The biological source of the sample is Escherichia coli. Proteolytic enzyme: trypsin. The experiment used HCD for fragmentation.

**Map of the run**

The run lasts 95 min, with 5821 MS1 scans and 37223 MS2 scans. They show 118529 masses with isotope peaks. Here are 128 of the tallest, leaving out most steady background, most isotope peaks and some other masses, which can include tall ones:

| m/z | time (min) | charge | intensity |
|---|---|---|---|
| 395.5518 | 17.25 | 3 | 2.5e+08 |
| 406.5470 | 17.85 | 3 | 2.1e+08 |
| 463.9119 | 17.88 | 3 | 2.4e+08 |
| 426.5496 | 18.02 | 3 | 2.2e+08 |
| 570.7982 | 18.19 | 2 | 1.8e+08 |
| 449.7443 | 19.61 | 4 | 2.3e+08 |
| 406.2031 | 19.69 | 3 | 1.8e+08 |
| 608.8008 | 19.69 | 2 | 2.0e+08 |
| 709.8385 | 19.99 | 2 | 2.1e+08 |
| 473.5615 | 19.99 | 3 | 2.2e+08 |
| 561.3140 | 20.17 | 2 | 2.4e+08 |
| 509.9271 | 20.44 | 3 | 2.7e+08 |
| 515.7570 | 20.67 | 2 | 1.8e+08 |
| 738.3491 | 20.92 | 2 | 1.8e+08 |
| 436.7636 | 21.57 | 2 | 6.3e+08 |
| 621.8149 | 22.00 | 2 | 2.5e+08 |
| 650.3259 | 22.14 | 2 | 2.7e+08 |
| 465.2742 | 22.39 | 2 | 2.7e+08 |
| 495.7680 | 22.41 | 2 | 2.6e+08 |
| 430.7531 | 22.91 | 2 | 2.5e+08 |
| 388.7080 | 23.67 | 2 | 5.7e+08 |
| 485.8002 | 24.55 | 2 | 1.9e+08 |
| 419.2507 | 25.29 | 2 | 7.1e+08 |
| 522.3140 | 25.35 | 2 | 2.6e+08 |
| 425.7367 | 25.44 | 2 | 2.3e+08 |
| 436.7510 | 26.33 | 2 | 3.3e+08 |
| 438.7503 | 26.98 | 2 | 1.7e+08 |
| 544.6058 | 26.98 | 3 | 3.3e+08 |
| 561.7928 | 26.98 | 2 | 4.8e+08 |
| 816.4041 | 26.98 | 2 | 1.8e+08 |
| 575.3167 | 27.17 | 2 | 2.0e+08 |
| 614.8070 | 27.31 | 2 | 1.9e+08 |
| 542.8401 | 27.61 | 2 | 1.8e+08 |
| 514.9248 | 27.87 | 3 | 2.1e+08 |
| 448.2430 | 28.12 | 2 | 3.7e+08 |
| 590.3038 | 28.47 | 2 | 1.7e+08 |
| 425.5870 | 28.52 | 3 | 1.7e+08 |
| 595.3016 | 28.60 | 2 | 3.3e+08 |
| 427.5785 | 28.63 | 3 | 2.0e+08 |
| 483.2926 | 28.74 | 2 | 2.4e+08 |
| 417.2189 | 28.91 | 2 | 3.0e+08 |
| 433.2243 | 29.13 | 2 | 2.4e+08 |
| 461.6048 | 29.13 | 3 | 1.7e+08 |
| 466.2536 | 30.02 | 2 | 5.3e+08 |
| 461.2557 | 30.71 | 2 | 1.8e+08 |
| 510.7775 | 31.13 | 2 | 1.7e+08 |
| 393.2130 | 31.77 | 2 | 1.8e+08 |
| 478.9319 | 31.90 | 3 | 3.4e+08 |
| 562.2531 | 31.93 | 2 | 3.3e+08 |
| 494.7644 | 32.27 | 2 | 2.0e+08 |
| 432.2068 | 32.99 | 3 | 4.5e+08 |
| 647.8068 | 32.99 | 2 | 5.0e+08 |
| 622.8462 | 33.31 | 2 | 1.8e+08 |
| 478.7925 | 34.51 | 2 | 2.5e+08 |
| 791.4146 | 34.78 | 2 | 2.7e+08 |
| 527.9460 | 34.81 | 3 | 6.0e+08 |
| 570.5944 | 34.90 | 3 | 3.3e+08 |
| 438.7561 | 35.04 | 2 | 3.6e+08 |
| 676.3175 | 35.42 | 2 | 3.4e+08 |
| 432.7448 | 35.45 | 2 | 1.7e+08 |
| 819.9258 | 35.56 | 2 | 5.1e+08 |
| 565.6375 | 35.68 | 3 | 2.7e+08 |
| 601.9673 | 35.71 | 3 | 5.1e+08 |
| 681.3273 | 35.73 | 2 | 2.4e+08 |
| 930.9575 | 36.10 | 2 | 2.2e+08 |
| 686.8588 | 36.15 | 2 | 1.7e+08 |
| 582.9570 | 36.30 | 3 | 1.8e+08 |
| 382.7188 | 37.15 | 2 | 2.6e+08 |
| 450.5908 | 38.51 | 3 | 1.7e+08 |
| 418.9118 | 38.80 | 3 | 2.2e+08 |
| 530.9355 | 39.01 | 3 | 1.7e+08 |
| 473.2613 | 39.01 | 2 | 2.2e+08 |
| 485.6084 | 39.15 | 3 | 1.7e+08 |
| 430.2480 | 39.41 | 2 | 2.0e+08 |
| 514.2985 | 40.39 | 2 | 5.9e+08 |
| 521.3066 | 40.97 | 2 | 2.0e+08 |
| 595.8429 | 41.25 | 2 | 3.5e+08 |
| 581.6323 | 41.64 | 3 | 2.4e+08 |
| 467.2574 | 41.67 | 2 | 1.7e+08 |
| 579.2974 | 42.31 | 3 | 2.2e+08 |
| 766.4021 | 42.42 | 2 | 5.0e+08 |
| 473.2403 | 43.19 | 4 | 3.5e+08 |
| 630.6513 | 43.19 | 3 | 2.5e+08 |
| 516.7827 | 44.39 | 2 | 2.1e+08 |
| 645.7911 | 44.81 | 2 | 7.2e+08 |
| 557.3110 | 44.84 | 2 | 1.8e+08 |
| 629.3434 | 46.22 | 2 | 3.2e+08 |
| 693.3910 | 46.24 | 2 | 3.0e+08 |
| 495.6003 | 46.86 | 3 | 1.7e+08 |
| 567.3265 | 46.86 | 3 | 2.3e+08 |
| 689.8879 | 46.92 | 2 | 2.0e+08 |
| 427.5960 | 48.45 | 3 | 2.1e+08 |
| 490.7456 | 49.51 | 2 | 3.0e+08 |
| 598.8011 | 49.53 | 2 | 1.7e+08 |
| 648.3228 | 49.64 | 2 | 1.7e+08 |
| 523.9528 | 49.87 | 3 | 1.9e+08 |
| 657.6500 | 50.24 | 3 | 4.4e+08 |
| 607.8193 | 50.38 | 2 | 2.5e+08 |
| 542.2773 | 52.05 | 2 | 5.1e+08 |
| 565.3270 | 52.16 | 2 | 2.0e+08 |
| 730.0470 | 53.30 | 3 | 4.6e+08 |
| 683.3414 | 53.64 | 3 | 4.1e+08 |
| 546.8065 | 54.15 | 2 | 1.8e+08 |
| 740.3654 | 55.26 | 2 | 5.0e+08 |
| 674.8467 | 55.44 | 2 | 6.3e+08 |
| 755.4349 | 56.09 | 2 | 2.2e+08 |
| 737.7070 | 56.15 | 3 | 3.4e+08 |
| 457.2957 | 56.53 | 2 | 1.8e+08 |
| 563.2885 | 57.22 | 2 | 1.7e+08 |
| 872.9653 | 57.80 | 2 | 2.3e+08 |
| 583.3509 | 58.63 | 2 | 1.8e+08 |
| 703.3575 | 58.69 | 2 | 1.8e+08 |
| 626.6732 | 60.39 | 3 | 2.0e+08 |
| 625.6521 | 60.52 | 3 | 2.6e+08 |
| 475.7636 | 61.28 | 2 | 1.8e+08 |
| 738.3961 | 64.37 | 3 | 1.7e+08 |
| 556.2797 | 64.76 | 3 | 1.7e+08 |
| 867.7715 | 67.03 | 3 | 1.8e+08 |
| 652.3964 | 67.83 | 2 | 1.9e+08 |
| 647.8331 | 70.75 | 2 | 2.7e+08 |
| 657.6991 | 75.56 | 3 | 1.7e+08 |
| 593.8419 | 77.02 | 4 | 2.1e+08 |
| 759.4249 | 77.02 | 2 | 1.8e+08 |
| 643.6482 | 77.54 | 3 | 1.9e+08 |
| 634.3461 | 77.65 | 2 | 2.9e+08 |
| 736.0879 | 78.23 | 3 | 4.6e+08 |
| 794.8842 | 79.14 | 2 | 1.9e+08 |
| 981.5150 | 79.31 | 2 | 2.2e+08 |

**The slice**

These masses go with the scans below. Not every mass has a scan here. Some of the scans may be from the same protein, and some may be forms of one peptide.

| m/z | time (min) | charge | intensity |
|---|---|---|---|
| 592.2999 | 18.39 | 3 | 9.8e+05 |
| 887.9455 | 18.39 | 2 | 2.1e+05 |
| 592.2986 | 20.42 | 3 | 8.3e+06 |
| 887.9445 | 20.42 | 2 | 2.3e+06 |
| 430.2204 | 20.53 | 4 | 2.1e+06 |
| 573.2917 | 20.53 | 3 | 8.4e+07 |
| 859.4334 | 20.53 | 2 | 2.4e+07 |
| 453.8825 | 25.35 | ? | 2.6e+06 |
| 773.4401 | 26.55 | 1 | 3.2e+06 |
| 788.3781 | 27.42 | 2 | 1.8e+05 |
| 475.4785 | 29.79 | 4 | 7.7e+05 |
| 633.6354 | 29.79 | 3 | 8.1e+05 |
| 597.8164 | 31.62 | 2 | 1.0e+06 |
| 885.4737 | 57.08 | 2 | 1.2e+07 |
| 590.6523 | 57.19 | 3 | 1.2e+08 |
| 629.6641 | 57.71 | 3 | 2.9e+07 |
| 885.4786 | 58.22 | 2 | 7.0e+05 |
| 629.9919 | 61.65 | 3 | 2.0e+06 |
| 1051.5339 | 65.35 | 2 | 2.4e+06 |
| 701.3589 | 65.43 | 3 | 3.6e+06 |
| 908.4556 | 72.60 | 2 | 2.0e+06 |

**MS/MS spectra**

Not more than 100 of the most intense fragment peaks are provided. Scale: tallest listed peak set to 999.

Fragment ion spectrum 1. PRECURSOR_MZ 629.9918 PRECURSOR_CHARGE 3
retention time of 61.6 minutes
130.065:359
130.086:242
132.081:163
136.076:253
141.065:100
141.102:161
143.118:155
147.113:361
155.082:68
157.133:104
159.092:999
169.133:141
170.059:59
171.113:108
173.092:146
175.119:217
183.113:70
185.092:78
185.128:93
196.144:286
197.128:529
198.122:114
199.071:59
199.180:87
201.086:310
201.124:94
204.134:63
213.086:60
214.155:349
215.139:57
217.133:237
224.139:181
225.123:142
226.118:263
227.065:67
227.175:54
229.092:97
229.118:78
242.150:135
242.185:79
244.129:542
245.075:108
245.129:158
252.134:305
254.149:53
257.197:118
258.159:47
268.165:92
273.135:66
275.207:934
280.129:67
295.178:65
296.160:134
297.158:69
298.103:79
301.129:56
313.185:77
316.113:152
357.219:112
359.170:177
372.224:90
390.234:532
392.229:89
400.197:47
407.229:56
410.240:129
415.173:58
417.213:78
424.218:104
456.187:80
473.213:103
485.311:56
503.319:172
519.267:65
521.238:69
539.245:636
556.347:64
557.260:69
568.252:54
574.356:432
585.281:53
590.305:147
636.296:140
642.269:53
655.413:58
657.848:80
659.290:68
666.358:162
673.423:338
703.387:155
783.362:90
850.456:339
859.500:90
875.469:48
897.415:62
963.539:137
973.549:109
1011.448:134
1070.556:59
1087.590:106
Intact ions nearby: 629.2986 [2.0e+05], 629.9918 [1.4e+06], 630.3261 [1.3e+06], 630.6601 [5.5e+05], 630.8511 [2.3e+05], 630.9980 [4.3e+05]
Annotated peaks:
* 147.11 = y1
* 275.21 = y2
* 390.23 = y3
* 503.32 = y4
* 574.36 = y5
* 673.42 = y6
* 859.50 = y7
* 973.55 = y8
* 1087.59 = y9
* 666.36 = y11 2+
* 242.15 = b2
* 313.19 = b3
* 557.26 = b5
* 130.09 = y1-NH3
* 257.20 = y2-H2O
* 372.22 = y3-H2O
* 485.31 = y4-H2O
* 1070.56 = y9-NH3
* 657.85 = y11-NH3 2+
* 224.14 = b2-H2O
* 225.12 = b2-NH3
* 295.18 = b3-H2O
* 296.16 = b3-NH3
* 424.22 = b4-H2O
* 539.25 = b5-H2O
* 636.30 = b6-H2O
* 783.36 = b7-H2O
* 897.42 = b8-H2O
* 1011.45 = b9-H2O
* 214.16 = a2
* 143.12 = internal-VA-CO
* 157.13 = internal-LA-CO
* 171.11 = internal-VA
* 173.09 = internal-AE-CO
* 185.09 = internal-DP-CO
* 185.13 = internal-LA
* 201.09 = internal-AE
* 201.12 = internal-LN[Deamidated]-CO
* 213.09 = internal-DP
* 217.13 = internal-PF-CO
* 227.07 = internal-ED-H2O
* 229.09 = internal-NN
* 229.12 = internal-LN[Deamidated]
* 244.13 = internal-N[Deamidated]K
* 245.08 = internal-ED
* 245.13 = internal-PF
* 273.14 = internal-NW-CO
* 298.10 = internal-AED-H2O
* 301.13 = internal-NW
* 316.11 = internal-AED
* 359.17 = internal-PFN
* 400.20 = internal-NWV
* 415.17 = internal-NNW
* 473.21 = internal-PFNN
* 659.29 = internal-PFNNW
* 159.09 = imm(W)
Peptide matches:
#1 QLAEDPFNNWVALN[Deamidated]KK: high, 99%
Protein: Small ribosomal subunit protein bS1 (rpsA, P0AG69)

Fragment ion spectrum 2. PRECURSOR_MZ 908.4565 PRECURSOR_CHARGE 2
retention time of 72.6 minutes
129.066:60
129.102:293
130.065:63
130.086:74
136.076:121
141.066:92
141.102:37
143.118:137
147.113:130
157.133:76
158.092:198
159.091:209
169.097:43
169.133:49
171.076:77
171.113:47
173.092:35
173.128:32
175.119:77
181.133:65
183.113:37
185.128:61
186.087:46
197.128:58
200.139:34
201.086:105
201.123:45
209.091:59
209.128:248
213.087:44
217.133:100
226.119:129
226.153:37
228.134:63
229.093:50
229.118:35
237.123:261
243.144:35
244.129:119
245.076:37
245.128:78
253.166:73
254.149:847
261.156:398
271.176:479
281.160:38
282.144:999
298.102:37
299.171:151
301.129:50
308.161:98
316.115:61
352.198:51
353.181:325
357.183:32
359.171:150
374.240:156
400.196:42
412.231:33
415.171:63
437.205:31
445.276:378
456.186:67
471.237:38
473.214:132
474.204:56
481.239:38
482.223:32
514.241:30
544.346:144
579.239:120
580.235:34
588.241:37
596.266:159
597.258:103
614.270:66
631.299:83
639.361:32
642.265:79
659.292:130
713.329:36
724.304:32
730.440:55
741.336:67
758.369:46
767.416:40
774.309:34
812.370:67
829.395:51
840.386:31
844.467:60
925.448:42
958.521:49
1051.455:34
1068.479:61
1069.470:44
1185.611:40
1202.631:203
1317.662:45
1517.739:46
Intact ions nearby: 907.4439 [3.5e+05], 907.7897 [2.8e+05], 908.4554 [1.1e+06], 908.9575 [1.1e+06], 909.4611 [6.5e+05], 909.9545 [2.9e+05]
Annotated peaks: -
Peptide matches: none found

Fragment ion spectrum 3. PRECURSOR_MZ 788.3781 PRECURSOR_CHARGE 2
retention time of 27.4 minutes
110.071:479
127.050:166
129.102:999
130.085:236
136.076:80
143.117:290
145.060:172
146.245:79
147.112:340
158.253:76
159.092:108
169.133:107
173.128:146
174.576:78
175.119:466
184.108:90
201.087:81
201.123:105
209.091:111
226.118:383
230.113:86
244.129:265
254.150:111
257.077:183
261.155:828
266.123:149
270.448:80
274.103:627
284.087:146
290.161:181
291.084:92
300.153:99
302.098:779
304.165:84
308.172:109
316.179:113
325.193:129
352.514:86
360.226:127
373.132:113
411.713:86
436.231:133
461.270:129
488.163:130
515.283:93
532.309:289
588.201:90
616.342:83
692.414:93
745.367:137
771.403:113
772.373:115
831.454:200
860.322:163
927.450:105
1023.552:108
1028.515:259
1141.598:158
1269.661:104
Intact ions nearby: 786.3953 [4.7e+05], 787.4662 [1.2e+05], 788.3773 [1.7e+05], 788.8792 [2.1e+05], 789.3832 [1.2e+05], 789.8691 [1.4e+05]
Annotated peaks:
* 147.11 = y1
* 261.16 = y2
* 360.23 = y3
* 461.27 = y4
* 532.31 = y5
* 831.45 = y8
* 302.10 = b2
* 373.13 = b3
* 488.16 = b4
* 860.32 = b7
* 129.10 = y1-H2O
* 130.09 = y1-NH3
* 244.13 = y2-NH3
* 515.28 = y5-NH3
* 284.09 = b2-H2O
* 145.06 = a1
* 274.10 = a2
* 173.13 = internal-TV-CO
* 201.09 = internal-EA
* 201.12 = internal-TV
* 300.15 = internal-DAI
Peptide matches:
#1 [Carbamidomethyl]-DEADEKDAIATVNK: medium, 65%
#2 none of these: very low, 35%
Protein: Small ribosomal subunit protein bS1 (rpsA, P0AG69), if the peptide is right

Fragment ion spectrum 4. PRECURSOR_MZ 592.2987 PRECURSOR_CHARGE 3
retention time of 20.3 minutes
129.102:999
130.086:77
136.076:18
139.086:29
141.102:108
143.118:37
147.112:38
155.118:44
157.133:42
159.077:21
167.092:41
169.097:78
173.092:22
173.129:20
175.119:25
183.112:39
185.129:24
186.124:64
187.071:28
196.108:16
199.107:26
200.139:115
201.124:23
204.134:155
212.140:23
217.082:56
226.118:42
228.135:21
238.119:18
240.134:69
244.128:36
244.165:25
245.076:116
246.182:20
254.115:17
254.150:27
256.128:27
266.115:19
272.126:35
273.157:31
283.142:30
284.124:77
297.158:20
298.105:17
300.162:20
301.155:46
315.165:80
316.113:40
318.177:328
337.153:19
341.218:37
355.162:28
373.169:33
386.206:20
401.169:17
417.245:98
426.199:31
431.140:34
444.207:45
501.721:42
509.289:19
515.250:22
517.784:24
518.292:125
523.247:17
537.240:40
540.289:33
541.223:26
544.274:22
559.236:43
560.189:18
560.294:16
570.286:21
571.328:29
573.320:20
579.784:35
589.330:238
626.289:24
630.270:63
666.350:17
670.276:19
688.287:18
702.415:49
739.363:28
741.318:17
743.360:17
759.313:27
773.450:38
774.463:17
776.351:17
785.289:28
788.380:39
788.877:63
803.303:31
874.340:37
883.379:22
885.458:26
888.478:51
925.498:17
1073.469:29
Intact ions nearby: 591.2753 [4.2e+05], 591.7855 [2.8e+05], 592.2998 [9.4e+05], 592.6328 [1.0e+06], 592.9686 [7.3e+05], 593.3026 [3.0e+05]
Annotated peaks: -
Peptide matches: none found

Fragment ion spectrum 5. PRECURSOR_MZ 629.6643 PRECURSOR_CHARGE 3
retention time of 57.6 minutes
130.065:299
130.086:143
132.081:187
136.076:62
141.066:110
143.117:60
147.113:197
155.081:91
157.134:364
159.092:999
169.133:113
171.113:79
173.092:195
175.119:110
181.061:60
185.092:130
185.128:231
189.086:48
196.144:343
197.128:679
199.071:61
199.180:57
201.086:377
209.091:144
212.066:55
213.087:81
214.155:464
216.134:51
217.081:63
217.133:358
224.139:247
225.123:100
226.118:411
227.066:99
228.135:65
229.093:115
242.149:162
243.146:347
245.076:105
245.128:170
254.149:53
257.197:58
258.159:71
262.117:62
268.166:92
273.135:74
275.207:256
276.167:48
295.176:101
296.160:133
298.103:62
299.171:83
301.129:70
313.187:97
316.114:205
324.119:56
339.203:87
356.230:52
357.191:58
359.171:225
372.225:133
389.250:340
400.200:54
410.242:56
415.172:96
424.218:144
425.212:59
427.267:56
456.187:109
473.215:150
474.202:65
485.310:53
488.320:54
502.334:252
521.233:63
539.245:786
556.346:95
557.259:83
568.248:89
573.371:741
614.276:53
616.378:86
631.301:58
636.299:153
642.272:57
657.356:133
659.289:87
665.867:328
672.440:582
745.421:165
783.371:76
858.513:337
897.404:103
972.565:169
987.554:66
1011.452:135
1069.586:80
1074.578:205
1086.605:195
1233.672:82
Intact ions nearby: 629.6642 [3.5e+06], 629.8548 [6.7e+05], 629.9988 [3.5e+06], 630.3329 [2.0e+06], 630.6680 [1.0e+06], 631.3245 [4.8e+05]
Against scan 1, the neutral mass is about 0.98 Da lighter. Shared peaks include scan 1's b2, b3, b5, y1 and y2. Moved by the same mass: scan 1's y3 to 389.25, y4 to 502.33, y5 to 573.37, y6 to 672.44, y7 to 858.51.
Annotated peaks:
* 147.11 = y1
* 275.21 = y2
* 389.25 = y3
* 502.33 = y4
* 573.37 = y5
* 672.44 = y6
* 858.51 = y7
* 972.57 = y8
* 1086.61 = y9
* 1233.67 = y10
* 665.87 = y11 2+
* 242.15 = b2
* 313.19 = b3
* 557.26 = b5
* 130.09 = y1-NH3
* 257.20 = y2-H2O
* 372.23 = y3-NH3
* 485.31 = y4-NH3
* 556.35 = y5-NH3
* 1069.59 = y9-NH3
* 657.36 = y11-NH3 2+
* 224.14 = b2-H2O
* 225.12 = b2-NH3
* 295.18 = b3-H2O
* 296.16 = b3-NH3
* 424.22 = b4-H2O
* 539.25 = b5-H2O
* 636.30 = b6-H2O
* 783.37 = b7-H2O
* 897.40 = b8-H2O
* 1011.45 = b9-H2O
* 214.16 = a2
* 143.12 = internal-VA-CO
* 171.11 = internal-VA
* 173.09 = internal-AE-CO
* 185.09 = internal-DP-CO
* 201.09 = internal-AE
* 213.09 = internal-DP
* 217.08 = internal-ED-CO
* 217.13 = internal-PF-CO
* 227.07 = internal-ED-H2O
* 228.14 = internal-LN
* 229.09 = internal-NN
* 243.15 = internal-NK
* 245.08 = internal-ED
* 245.13 = internal-PF
* 262.12 = internal-FN
* 273.14 = internal-NW-CO
* 298.10 = internal-AED-H2O
* 299.17 = internal-ALN
* 301.13 = internal-NW
* 316.11 = internal-AED
* 356.23 = internal-LNK
* 357.19 = internal-WVA
* 359.17 = internal-PFN
* 400.20 = internal-NWV
* 415.17 = internal-NNW
* 427.27 = internal-ALNK
* 473.22 = internal-PFNN
* 659.29 = internal-PFNNW
* 159.09 = imm(W)
Peptide matches:
#1 QLAEDPFNNWVALNKK: high, 99%
Protein: Small ribosomal subunit protein bS1 (rpsA, P0AG69)
Likely also present: ALSELEQIVTR (2+), giving y1 175.12, b2 185.13, y2 276.17, y4 488.32, y5 616.38, y6 745.42, y9 1074.58

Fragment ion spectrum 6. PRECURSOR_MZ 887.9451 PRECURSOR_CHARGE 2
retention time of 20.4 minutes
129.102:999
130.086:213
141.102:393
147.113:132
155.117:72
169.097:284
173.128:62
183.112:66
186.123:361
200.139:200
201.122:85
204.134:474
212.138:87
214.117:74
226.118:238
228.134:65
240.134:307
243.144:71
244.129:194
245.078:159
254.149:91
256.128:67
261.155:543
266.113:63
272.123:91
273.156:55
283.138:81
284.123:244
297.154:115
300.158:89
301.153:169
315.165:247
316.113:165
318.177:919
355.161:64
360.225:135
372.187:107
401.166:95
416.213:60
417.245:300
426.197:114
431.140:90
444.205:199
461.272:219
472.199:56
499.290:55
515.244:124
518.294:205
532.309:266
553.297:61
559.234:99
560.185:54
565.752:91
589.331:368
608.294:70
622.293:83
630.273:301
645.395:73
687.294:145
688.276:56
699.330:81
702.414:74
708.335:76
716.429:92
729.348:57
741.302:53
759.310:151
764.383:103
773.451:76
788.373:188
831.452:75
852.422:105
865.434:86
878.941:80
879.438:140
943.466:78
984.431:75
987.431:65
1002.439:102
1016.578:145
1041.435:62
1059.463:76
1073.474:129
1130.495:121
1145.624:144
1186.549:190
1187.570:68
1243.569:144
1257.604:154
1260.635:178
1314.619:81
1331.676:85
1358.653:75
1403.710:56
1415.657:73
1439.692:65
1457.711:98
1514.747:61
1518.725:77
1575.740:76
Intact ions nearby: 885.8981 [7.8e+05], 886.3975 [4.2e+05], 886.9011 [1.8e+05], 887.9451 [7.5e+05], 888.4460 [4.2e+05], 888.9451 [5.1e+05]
Annotated peaks:
* 147.11 = y1
* 261.16 = y2
* 360.23 = y3
* 461.27 = y4
* 532.31 = y5
* 645.40 = y6
* 716.43 = y7
* 831.45 = y8
* 1016.58 = y9
* 1145.62 = y10
* 1260.64 = y11
* 1331.68 = y12
* 1575.74 = y14
* 788.37 = y14 2+
* 852.42 = y15 2+
* 200.14 = b2
* 315.17 = b3
* 444.21 = b4
* 515.24 = b5
* 630.27 = b6
* 759.31 = b7
* 1059.46 = b9
* 1130.50 = b10
* 565.75 = b10 2+
* 1243.57 = b11
* 622.29 = b11 2+
* 1314.62 = b12
* 1415.66 = b13
* 708.34 = b13 2+
* 1514.75 = b14
* 129.10 = y1-H2O
* 130.09 = y1-NH3
* 243.14 = y2-H2O
* 244.13 = y2-NH3
* 183.11 = b2-NH3
* 297.15 = b3-H2O
* 426.20 = b4-H2O
* 741.30 = b7-H2O
* 1041.44 = b9-H2O
* 699.33 = b13-H2O 2+
* 416.21 = a4
* 878.94 = prec-H2O 2+
* 879.44 = prec-NH3 2+
* 300.16 = internal-DAI
* 316.11 = internal-DEA
* 372.19 = internal-K[Carbamidomethyl]DA
* 431.14 = internal-DEAD
Peptide matches:
#1 AKDEADEK[Carbamidomethyl]DAIATVNK: medium, 70%
#2 none of these: very low, 30%
Protein: Small ribosomal subunit protein bS1 (rpsA, P0AG69), if the peptide is right

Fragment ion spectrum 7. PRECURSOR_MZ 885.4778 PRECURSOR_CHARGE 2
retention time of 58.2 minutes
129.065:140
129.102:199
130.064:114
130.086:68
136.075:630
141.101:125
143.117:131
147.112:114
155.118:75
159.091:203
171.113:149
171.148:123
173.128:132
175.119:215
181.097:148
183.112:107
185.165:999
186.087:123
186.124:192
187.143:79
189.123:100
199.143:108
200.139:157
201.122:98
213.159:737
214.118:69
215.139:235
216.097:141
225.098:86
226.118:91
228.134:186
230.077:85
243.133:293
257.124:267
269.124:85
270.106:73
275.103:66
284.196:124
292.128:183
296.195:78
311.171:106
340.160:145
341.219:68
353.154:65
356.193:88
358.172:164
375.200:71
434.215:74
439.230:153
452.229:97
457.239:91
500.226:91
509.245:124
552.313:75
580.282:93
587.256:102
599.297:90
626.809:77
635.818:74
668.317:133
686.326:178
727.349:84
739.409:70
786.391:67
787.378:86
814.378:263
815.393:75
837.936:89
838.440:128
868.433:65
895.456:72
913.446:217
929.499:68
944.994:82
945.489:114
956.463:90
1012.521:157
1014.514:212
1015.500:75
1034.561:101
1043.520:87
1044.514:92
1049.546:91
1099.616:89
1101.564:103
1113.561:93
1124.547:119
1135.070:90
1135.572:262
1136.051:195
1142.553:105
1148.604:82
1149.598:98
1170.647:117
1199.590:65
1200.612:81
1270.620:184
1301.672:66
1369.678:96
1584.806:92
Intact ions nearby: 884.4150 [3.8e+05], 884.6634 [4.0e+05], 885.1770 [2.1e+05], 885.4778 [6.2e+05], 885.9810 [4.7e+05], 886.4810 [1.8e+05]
Annotated peaks:
* 175.12 = y1
* 375.20 = y3
* 929.50 = y8
* 1099.62 = y10
* 1170.65 = y11
* 1584.81 = y15
* 358.17 = b3
* 226.12 = b2-NH3
* 340.16 = b3-H2O
Peptide matches:
#1 K[Carbamidomethyl]GDEIAAVVLQVDAER: very low, 25%
#2 [Carbamidomethyl]-KGDEIAAVVLQVDAER: very low, 10%
#3 KGD[Carbamidomethyl]EIAAVVLQVDAER: very low, 5%
#4 none of these: low, 60%
The site of the modification is ambiguous.
Protein: Small ribosomal subunit protein bS1 (rpsA, P0AG69), if the peptide is right

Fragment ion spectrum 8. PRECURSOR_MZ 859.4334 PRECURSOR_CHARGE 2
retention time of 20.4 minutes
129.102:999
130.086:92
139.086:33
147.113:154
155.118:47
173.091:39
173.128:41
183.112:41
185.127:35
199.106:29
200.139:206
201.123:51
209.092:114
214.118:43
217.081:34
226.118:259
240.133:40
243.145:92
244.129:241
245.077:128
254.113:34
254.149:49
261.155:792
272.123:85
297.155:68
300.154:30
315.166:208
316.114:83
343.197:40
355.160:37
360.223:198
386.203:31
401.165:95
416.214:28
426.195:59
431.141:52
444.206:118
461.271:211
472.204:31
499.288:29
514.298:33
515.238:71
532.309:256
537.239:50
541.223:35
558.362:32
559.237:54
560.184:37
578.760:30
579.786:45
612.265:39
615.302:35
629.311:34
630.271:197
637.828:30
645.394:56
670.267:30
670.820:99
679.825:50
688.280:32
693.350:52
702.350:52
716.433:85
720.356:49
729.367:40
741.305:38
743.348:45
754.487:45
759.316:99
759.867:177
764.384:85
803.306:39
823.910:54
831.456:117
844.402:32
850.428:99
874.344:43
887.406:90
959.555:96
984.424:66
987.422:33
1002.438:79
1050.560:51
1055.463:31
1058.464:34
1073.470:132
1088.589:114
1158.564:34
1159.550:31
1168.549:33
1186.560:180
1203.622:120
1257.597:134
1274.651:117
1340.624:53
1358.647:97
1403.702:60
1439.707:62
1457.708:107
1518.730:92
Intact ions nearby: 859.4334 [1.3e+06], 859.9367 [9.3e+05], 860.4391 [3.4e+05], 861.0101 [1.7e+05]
Annotated peaks:
* 147.11 = y1
* 261.16 = y2
* 360.22 = y3
* 461.27 = y4
* 532.31 = y5
* 645.39 = y6
* 716.43 = y7
* 831.46 = y8
* 959.56 = y9
* 1088.59 = y10
* 1203.62 = y11
* 1274.65 = y12
* 637.83 = y12 2+
* 1403.70 = y13
* 702.35 = y13 2+
* 1518.73 = y14
* 759.87 = y14 2+
* 823.91 = y15 2+
* 200.14 = b2
* 315.17 = b3
* 444.21 = b4
* 515.24 = b5
* 630.27 = b6
* 759.32 = b7
* 887.41 = b8
* 1002.44 = b9
* 1073.47 = b10
* 537.24 = b10 2+
* 1186.56 = b11
* 1257.60 = b12
* 1358.65 = b13
* 679.83 = b13 2+
* 1457.71 = b14
* 729.37 = b14 2+
* 129.10 = y1-H2O
* 130.09 = y1-NH3
* 243.15 = y2-H2O
* 244.13 = y2-NH3
* 343.20 = y3-NH3
* 514.30 = y5-H2O
* 693.35 = y13-H2O 2+
* 183.11 = b2-NH3
* 297.16 = b3-H2O
* 426.20 = b4-H2O
* 612.27 = b6-H2O
* 741.31 = b7-H2O
* 984.42 = b9-H2O
* 1055.46 = b10-H2O
* 1168.55 = b11-H2O
* 1340.62 = b13-H2O
* 670.82 = b13-H2O 2+
* 1439.71 = b14-H2O
* 720.36 = b14-H2O 2+
* 416.21 = a4
* 1158.56 = a11
* 850.43 = prec-H2O 2+
* 173.09 = internal-AT
* 173.13 = internal-TV-CO
* 185.13 = internal-AI
* 201.12 = internal-TV
* 214.12 = internal-VN
* 217.08 = internal-DE-CO
* 245.08 = internal-DE
* 300.15 = internal-DAI
* 316.11 = internal-DEA
* 386.20 = internal-ATVN
* 431.14 = internal-DEAD
Peptide matches:
#1 AKDEADEKDAIATVNK: high, 99%
Protein: Small ribosomal subunit protein bS1 (rpsA, P0AG69)

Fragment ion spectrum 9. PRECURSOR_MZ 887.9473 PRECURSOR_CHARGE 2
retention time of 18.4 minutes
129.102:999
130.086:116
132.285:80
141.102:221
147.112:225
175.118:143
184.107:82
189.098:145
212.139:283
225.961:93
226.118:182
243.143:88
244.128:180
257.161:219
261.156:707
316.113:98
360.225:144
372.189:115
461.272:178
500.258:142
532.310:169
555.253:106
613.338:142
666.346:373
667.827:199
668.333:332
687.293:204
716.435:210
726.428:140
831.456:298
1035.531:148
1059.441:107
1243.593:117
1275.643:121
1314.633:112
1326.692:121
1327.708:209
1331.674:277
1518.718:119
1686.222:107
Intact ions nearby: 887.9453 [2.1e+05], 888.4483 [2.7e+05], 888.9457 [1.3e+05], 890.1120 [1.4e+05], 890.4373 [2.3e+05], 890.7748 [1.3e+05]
Against scan 8, the neutral mass is about 57.03 Da heavier. Shared peaks include that scan's y1, y2, y3, y4, y5, y7, y8 and y14. Moved by the same mass: scan 8's b2 to 257.16, b3 to 372.19, b6 to 687.29, b11 to 1243.59, b12 to 1314.63.
Annotated peaks:
* 147.11 = y1
* 261.16 = y2
* 360.23 = y3
* 461.27 = y4
* 532.31 = y5
* 716.44 = y7
* 831.46 = y8
* 1518.72 = y14
* 257.16 = b2
* 372.19 = b3
* 687.29 = b6
* 1243.59 = b11
* 1314.63 = b12
* 129.10 = y1-H2O
* 130.09 = y1-NH3
* 243.14 = y2-H2O
* 244.13 = y2-NH3
* 316.11 = internal-DEA
Peptide matches:
#1 [Carbamidomethyl]-AKDEADEKDAIATVNK: medium, 70%
#2 AK[Carbamidomethyl]DEADEKDAIATVNK: very low, 5%
#3 none of these: very low, 25%
The site of the modification is ambiguous.
Protein: Small ribosomal subunit protein bS1 (rpsA, P0AG69), if the peptide is right

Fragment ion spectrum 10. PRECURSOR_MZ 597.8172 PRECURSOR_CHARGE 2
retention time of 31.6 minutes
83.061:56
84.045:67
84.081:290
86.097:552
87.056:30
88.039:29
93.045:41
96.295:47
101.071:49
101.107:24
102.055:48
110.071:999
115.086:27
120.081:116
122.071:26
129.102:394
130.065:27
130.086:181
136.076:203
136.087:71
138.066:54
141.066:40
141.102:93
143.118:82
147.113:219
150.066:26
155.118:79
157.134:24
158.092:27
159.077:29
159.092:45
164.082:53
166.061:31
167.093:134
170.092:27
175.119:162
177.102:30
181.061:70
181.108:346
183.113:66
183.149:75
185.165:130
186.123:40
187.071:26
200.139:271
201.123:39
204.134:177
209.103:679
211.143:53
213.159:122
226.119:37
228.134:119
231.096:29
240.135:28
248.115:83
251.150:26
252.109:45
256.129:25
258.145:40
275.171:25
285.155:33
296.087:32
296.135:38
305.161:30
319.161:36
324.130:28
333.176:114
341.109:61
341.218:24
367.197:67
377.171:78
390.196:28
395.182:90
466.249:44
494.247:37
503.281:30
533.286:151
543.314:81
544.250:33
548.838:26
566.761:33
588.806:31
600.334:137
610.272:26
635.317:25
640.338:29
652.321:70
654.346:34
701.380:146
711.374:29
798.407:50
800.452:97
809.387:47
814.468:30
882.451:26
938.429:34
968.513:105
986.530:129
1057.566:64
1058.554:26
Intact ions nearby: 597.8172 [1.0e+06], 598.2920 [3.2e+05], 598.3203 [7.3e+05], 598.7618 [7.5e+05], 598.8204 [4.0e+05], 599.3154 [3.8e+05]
Annotated peaks:
* 147.11 = y1
* 333.18 = y3
* 543.31 = y5
* 600.33 = y6
* 701.38 = y7
* 800.45 = y8
* 986.53 = y9
* 1057.57 = y10
* 209.10 = b2
* 395.18 = b3
* 494.25 = b4
* 652.32 = b6
* 129.10 = y1-H2O
* 130.09 = y1-NH3
* 258.15 = y2-H2O
* 968.51 = y9-H2O
* 377.17 = b3-H2O
* 181.11 = a2
* 588.81 = prec-H2O 2+
* 141.07 = internal-TG-H2O
* 159.08 = internal-TG
* 183.11 = internal-VT-H2O
* 183.15 = internal-PL-CO
* 187.07 = internal-GE
* 201.12 = internal-VT
* 211.14 = internal-PL
* 256.13 = internal-TGP
* 84.05 = imm(E-H2O)
* 84.08 = imm(K-NH3)
* 86.10 = imm(L/I)
* 101.11 = imm(K)
* 102.06 = imm(E)
* 110.07 = imm(H)
* 159.09 = imm(W)
Peptide matches:
#1 HAWVTGPLGEK: high, 99%
Protein: Glycerate 2-kinase (garK, P23524)

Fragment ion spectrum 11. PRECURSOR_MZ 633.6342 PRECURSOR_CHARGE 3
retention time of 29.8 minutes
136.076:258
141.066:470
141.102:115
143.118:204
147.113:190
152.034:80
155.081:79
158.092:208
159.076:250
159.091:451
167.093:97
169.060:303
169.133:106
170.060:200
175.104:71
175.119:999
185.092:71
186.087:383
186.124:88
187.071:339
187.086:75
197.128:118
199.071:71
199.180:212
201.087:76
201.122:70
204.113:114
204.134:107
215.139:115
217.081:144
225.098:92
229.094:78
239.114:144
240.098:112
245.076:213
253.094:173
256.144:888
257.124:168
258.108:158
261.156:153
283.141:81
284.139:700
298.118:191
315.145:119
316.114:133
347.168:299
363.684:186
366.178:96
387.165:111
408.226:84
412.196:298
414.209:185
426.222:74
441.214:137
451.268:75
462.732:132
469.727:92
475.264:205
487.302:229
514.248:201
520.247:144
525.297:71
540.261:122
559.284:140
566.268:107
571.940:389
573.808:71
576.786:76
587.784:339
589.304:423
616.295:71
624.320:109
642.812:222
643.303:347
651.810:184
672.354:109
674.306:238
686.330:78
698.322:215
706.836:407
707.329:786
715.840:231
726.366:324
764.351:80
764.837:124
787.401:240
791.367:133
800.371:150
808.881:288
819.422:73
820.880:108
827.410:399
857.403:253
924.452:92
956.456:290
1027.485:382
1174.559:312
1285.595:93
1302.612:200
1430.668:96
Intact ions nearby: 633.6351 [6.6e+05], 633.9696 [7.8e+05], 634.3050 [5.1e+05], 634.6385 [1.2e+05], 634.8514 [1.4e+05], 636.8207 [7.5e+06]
Annotated peaks:
* 175.12 = y1
* 347.17 = y3
* 475.26 = y4
* 589.30 = y5
* 726.37 = y6
* 363.68 = y6 2+
* 827.41 = y7
* 414.21 = y7 2+
* 956.46 = y8
* 1027.49 = y9
* 514.25 = y9 2+
* 1174.56 = y10
* 587.78 = y10 2+
* 1302.61 = y11
* 651.81 = y11 2+
* 1430.67 = y12
* 715.84 = y12 2+
* 808.88 = y13 2+
* 857.40 = y14 2+
* 571.94 = y14 3+
* 186.09 = b2
* 283.14 = b3
* 469.73 = y8-H2O 2+
* 1285.60 = y11-NH3
* 642.81 = y11-H2O 2+
* 643.30 = y11-NH3 2+
* 706.84 = y12-H2O 2+
* 800.37 = y13-NH3 2+
* 169.06 = b2-NH3
* 707.33 = b6-H2O
* 158.09 = a2
* 186.12 = internal-KG
* 201.09 = internal-AE
* 239.11 = internal-TH
* 256.14 = internal-PW-CO
* 257.12 = internal-QQ
* 284.14 = internal-PW
* 315.15 = internal-WQ
* 412.20 = internal-PWQ
* 159.09 = imm(W)
Peptide matches:
#1 ANPWQQFAETHNKGDR: high, 99%
Protein: Small ribosomal subunit protein bS1 (rpsA, P0AG69)

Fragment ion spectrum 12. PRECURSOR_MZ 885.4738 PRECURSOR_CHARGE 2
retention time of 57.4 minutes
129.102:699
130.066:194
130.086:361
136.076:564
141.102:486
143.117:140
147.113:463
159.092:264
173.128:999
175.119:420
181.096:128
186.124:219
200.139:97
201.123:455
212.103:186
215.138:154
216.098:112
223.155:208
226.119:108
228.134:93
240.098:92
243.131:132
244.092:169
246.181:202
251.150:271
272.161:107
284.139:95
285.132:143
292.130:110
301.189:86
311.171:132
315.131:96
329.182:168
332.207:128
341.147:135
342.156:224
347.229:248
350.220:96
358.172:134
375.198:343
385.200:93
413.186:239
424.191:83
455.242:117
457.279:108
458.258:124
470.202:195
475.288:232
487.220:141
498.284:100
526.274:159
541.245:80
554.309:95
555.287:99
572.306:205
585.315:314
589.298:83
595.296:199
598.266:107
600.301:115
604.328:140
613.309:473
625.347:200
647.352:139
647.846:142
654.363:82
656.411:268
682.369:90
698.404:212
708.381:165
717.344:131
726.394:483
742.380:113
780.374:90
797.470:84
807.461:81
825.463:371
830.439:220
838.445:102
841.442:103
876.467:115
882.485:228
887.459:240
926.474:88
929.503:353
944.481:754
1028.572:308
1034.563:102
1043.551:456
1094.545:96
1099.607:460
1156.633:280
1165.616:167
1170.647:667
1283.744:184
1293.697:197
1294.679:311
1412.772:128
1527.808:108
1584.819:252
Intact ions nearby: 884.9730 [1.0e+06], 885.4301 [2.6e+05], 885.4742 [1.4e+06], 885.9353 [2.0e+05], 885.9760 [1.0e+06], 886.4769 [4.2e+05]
Annotated peaks:
* 175.12 = y1
* 375.20 = y3
* 589.30 = y5
* 717.34 = y6
* 830.44 = y7
* 929.50 = y8
* 1028.57 = y9
* 1099.61 = y10
* 1170.65 = y11
* 1283.74 = y12
* 1412.77 = y13
* 1527.81 = y14
* 1584.82 = y15
* 186.12 = b1
* 358.17 = b3
* 487.22 = b4
* 600.30 = b5
* 742.38 = b7
* 841.44 = b8
* 226.12 = b2-NH3
* 341.15 = b3-NH3
* 572.31 = a5
* 876.47 = prec-H2O 2+
Peptide matches:
#1 [Carbamidomethyl]-KGDEIAAVVLQVDAER: low, 60%
#2 K[Carbamidomethyl]GDEIAAVVLQVDAER: very low, 25%
#3 none of these: very low, 15%
The site of the modification is ambiguous.
Protein: Small ribosomal subunit protein bS1 (rpsA, P0AG69)
Likely also present: TVAGFHLVGPWEQTVK (2+), giving y1 147.11, b2 201.12, y2 246.18, b3 272.16, b4 329.18, y3 347.23, y4 475.29, y5 604.33, b6 613.31, b7 726.39, b8 825.46, b9 882.49, y7 887.46, y8 944.48, y9 1043.55, y10 1156.63, b11 1165.62, y11 1293.70

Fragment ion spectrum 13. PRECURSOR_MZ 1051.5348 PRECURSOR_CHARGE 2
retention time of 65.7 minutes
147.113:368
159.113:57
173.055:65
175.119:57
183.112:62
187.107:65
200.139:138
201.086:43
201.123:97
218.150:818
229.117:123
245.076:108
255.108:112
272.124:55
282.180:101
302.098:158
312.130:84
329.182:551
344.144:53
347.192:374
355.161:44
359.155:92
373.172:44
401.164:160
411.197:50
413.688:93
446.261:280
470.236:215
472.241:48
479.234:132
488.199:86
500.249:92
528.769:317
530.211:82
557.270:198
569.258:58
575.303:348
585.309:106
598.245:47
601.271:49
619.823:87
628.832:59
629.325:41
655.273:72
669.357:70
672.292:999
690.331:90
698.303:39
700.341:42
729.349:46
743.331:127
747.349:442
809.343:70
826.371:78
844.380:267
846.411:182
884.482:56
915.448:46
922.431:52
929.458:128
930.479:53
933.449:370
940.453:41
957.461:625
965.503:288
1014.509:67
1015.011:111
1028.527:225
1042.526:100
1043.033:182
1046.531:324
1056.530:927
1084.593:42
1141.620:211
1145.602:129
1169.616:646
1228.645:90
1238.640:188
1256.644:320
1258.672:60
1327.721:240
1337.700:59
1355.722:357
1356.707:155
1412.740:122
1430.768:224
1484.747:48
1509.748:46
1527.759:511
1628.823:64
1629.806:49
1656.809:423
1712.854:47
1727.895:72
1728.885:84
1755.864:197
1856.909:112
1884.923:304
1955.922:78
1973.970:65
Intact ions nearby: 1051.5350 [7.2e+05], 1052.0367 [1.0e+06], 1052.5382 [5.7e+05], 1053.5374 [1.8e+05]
Annotated peaks:
* 147.11 = y1
* 218.15 = y2
* 347.19 = y3
* 446.26 = y4
* 575.30 = y5
* 690.33 = y6
* 747.35 = y7
* 846.41 = y8
* 933.45 = y9
* 1046.53 = y10
* 1145.60 = y11
* 1258.67 = y12
* 1430.77 = y14
* 965.50 = y18 2+
* 173.06 = b1
* 557.27 = b4
* 672.29 = b5
* 743.33 = b6
* 844.38 = b7
* 957.46 = b8
* 1056.53 = b9
* 528.77 = b9 2+
* 1169.62 = b10
* 585.31 = b10 2+
* 1256.64 = b11
* 628.83 = b11 2+
* 1355.72 = b12
* 1412.74 = b13
* 1527.76 = b14
* 1656.81 = b15
* 1755.86 = b16
* 1884.92 = b17
* 200.14 = y2-H2O
* 201.12 = y2-NH3
* 329.18 = y3-H2O
* 729.35 = y7-H2O
* 915.45 = y9-H2O
* 1028.53 = y10-H2O
* 312.13 = b2-NH3
* 411.20 = b3-NH3
* 655.27 = b5-NH3
* 826.37 = b7-H2O
* 1238.64 = b11-H2O
* 619.82 = b11-H2O 2+
* 1337.70 = b12-H2O
* 669.36 = b12-H2O 2+
* 1509.75 = b14-H2O
* 1141.62 = a10
* 1228.65 = a11
* 1327.72 = a12
* 1856.91 = a17
* 1042.53 = prec-H2O 2+
* 1043.03 = prec-NH3 2+
* 159.11 = internal-SV-CO
* 187.11 = internal-SV
* 201.09 = internal-EA
* 229.12 = internal-VE
* 245.08 = internal-ED
* 272.12 = internal-VGD
* 302.10 = internal-GDE
* 344.14 = internal-VED
* 359.16 = internal-SVGD
* 401.16 = internal-VGDE
* 500.25 = internal-RVED
Peptide matches:
#1 [Carbamidomethyl]-DRVEDATLVLSVGDEVEAK: fairly high, 85%
#2 none of these: very low, 15%
Protein: Small ribosomal subunit protein bS1 (rpsA, P0AG69)

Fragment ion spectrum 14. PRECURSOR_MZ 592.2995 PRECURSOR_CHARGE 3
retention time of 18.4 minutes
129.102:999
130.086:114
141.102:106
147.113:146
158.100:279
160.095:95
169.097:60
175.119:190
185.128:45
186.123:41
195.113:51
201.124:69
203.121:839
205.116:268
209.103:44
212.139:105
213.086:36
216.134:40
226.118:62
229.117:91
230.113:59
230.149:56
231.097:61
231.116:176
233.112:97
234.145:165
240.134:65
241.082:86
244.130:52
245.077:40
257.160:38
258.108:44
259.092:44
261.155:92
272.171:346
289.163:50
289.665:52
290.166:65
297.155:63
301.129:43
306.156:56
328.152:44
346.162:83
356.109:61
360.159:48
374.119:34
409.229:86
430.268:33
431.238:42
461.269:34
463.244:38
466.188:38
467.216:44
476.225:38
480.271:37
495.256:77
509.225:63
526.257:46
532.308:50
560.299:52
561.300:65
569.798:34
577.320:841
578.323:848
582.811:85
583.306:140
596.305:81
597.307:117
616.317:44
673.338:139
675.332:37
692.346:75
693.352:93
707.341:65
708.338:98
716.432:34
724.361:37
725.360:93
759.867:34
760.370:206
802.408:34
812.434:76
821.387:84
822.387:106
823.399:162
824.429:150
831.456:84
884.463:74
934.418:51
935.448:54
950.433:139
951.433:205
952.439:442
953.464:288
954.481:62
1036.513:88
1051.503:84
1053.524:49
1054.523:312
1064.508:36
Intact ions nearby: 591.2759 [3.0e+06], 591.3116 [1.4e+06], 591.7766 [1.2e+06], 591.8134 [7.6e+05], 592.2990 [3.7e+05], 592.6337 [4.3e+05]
Annotated peaks:
* 147.11 = y1
* 261.16 = y2
* 461.27 = y4
* 532.31 = y5
* 716.43 = y7
* 831.46 = y8
* 759.87 = y14 2+
* 257.16 = b2
* 708.34 = b13 2+
* 129.10 = y1-H2O
* 130.09 = y1-NH3
* 244.13 = y2-NH3
* 693.35 = y13-H2O 2+
* 240.13 = b2-NH3
Peptide matches:
#1 [Carbamidomethyl]-AKDEADEKDAIATVNK: very low, 30%
#2 AK[Carbamidomethyl]DEADEKDAIATVNK: very low, 5%
#3 none of these: medium, 65%
The site of the modification is ambiguous.
Protein: Small ribosomal subunit protein bS1 (rpsA, P0AG69), if the peptide is right

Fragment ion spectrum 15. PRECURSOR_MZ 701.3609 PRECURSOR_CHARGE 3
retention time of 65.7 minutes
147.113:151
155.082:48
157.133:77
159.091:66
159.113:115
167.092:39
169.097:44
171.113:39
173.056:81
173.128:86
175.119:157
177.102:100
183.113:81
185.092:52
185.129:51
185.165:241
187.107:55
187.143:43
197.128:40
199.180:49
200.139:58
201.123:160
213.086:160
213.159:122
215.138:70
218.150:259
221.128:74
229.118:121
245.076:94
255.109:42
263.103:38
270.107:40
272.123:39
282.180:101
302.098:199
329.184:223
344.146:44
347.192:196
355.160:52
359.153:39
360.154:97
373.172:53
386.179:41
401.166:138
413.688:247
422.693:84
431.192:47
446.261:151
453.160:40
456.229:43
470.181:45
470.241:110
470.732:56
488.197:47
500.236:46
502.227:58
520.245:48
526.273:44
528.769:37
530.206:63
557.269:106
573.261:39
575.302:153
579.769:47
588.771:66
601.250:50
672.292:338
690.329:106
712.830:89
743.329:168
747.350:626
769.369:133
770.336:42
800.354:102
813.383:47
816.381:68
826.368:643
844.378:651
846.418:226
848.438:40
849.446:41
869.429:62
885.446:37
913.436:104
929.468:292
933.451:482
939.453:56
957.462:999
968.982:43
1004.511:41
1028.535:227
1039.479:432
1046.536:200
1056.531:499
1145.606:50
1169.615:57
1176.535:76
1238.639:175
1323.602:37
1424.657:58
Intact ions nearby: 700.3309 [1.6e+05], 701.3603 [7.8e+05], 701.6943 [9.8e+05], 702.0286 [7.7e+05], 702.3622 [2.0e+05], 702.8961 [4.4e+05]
Same neutral mass as scan 13, at another charge and at about the same time. Shared peaks include scan 13's y4, y5, y6, y7, y8, y9, y10 and y11.
Annotated peaks:
* 147.11 = y1
* 218.15 = y2
* 347.19 = y3
* 446.26 = y4
* 575.30 = y5
* 690.33 = y6
* 747.35 = y7
* 846.42 = y8
* 933.45 = y9
* 1046.54 = y10
* 1145.61 = y11
* 173.06 = b1
* 557.27 = b4
* 672.29 = b5
* 743.33 = b6
* 844.38 = b7
* 422.69 = b7 2+
* 957.46 = b8
* 1056.53 = b9
* 528.77 = b9 2+
* 1169.62 = b10
* 200.14 = y2-H2O
* 201.12 = y2-NH3
* 329.18 = y3-H2O
* 826.37 = b7-H2O
* 413.69 = b7-H2O 2+
* 939.45 = b8-H2O
* 1238.64 = b11-H2O
* 869.43 = b16-H2O 2+
* 816.38 = a7
* 929.47 = a8
* 1028.54 = a9
* 159.11 = internal-SV-CO
* 169.10 = internal-SV-H2O
* 185.17 = internal-LV-CO
* 187.11 = internal-SV
* 187.14 = internal-TL-CO
* 197.13 = internal-TL-H2O
* 213.16 = internal-LV
* 215.14 = internal-TL
* 229.12 = internal-VE
* 245.08 = internal-ED
* 272.12 = internal-VGD
* 302.10 = internal-GDE
* 344.15 = internal-VED
* 359.15 = internal-SVGD
* 401.17 = internal-VGDE
Peptide matches:
#1 [Carbamidomethyl]-DRVEDATLVLSVGDEVEAK: low, 50%
#2 DRVE[Carbamidomethyl]DATLVLSVGDEVEAK: very low, 15%
#3 D[Carbamidomethyl]RVEDATLVLSVGDEVEAK: very low, 5%
#4 none of these: very low, 30%
The site of the modification is ambiguous.
Protein: Small ribosomal subunit protein bS1 (rpsA, P0AG69), if the peptide is right

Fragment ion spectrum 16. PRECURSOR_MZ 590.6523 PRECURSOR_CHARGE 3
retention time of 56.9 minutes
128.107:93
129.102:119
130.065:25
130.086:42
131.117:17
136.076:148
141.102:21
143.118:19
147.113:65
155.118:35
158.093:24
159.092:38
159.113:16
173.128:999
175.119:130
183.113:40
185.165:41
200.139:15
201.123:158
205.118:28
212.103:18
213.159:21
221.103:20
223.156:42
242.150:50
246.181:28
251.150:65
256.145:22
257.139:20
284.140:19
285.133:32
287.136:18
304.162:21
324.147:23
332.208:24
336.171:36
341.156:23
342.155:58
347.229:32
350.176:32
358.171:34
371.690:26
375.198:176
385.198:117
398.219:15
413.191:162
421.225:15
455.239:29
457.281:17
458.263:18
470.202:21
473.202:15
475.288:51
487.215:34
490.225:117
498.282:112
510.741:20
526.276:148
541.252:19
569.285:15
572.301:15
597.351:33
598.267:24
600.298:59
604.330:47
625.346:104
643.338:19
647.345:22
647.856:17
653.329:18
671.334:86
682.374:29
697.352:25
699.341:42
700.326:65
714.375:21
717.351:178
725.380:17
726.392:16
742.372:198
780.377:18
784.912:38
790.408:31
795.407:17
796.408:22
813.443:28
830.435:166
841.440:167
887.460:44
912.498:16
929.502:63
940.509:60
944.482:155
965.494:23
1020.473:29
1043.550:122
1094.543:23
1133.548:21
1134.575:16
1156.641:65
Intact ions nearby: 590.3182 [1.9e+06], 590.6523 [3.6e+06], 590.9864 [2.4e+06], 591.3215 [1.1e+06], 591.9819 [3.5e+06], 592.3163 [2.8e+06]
Annotated peaks:
* 175.12 = y1
* 304.16 = y2
* 375.20 = y3
* 490.23 = y4
* 717.35 = y6
* 830.44 = y7
* 929.50 = y8
* 358.17 = b3
* 487.22 = b4
* 600.30 = b5
* 671.33 = b6
* 336.17 = b6 2+
* 742.37 = b7
* 371.69 = b7 2+
* 841.44 = b8
* 421.23 = b8 2+
* 940.51 = b9
* 158.09 = y1-NH3
* 287.14 = y2-NH3
* 473.20 = y4-NH3
* 699.34 = y6-H2O
* 700.33 = y6-NH3
* 350.18 = y6-H2O 2+
* 653.33 = b6-H2O
* 725.38 = b14-NH3 2+
* 572.30 = a5
* 643.34 = a6
* 714.38 = a7
* 813.44 = a8
* 242.15 = internal-AAV
Peptide matches:
#1 KGD[Carbamidomethyl]EIAAVVLQVDAER: very low, 30%
#2 KGDE[Carbamidomethyl]IAAVVLQVDAER: very low, 25%
#3 [Carbamidomethyl]-KGDEIAAVVLQVDAER: very low, 15%
#4 none of these: very low, 30%
The site of the modification is ambiguous.
Protein: Small ribosomal subunit protein bS1 (rpsA, P0AG69), if the peptide is right

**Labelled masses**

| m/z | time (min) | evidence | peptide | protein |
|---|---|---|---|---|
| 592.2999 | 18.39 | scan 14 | [Carbamidomethyl]-AKDEADEKDAIATVNK (only a guess) | rpsA, if the peptide is right |
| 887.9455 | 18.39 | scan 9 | [Carbamidomethyl]-AKDEADEKDAIATVNK (uncertain) | rpsA, if the peptide is right |
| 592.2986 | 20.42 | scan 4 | not assigned | - |
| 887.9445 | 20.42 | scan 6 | AKDEADEK[Carbamidomethyl]DAIATVNK (uncertain) | rpsA, if the peptide is right |
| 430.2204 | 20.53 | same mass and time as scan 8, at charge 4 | AKDEADEKDAIATVNK | rpsA |
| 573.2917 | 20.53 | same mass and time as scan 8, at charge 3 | AKDEADEKDAIATVNK | rpsA |
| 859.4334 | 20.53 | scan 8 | AKDEADEKDAIATVNK | rpsA |
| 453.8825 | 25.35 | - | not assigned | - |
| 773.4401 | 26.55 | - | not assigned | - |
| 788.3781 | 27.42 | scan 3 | [Carbamidomethyl]-DEADEKDAIATVNK (uncertain) | rpsA, if the peptide is right |
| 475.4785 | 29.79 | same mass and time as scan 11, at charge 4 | ANPWQQFAETHNKGDR | rpsA |
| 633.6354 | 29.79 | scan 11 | ANPWQQFAETHNKGDR | rpsA |
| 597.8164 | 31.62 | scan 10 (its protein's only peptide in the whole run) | HAWVTGPLGEK | garK (rests on one peptide) |
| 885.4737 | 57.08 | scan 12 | [Carbamidomethyl]-KGDEIAAVVLQVDAER (site uncertain) | rpsA |
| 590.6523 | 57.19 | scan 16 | KGD[Carbamidomethyl]EIAAVVLQVDAER (only a guess) | rpsA, if the peptide is right |
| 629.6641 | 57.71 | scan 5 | QLAEDPFNNWVALNKK | rpsA |
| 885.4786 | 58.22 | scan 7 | K[Carbamidomethyl]GDEIAAVVLQVDAER (only a guess) | rpsA, if the peptide is right |
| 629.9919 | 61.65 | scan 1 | QLAEDPFNNWVALN[Deamidated]KK | rpsA |
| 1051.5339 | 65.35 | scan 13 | [Carbamidomethyl]-DRVEDATLVLSVGDEVEAK | rpsA |
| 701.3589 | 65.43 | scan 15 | [Carbamidomethyl]-DRVEDATLVLSVGDEVEAK (uncertain) | rpsA, if the peptide is right |
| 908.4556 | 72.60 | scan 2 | not assigned | - |

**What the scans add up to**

- Scans 1, 5, 8, 11, 12 and 13: 5 peptides of Small ribosomal subunit protein bS1 (rpsA, P0AG69). These scans cover residues 351-366, 411-426, 435-450, 486-504 and 521-536 of its 557 residues. Scans 3, 6, 7, 9, 14, 15 and 16 may belong here too.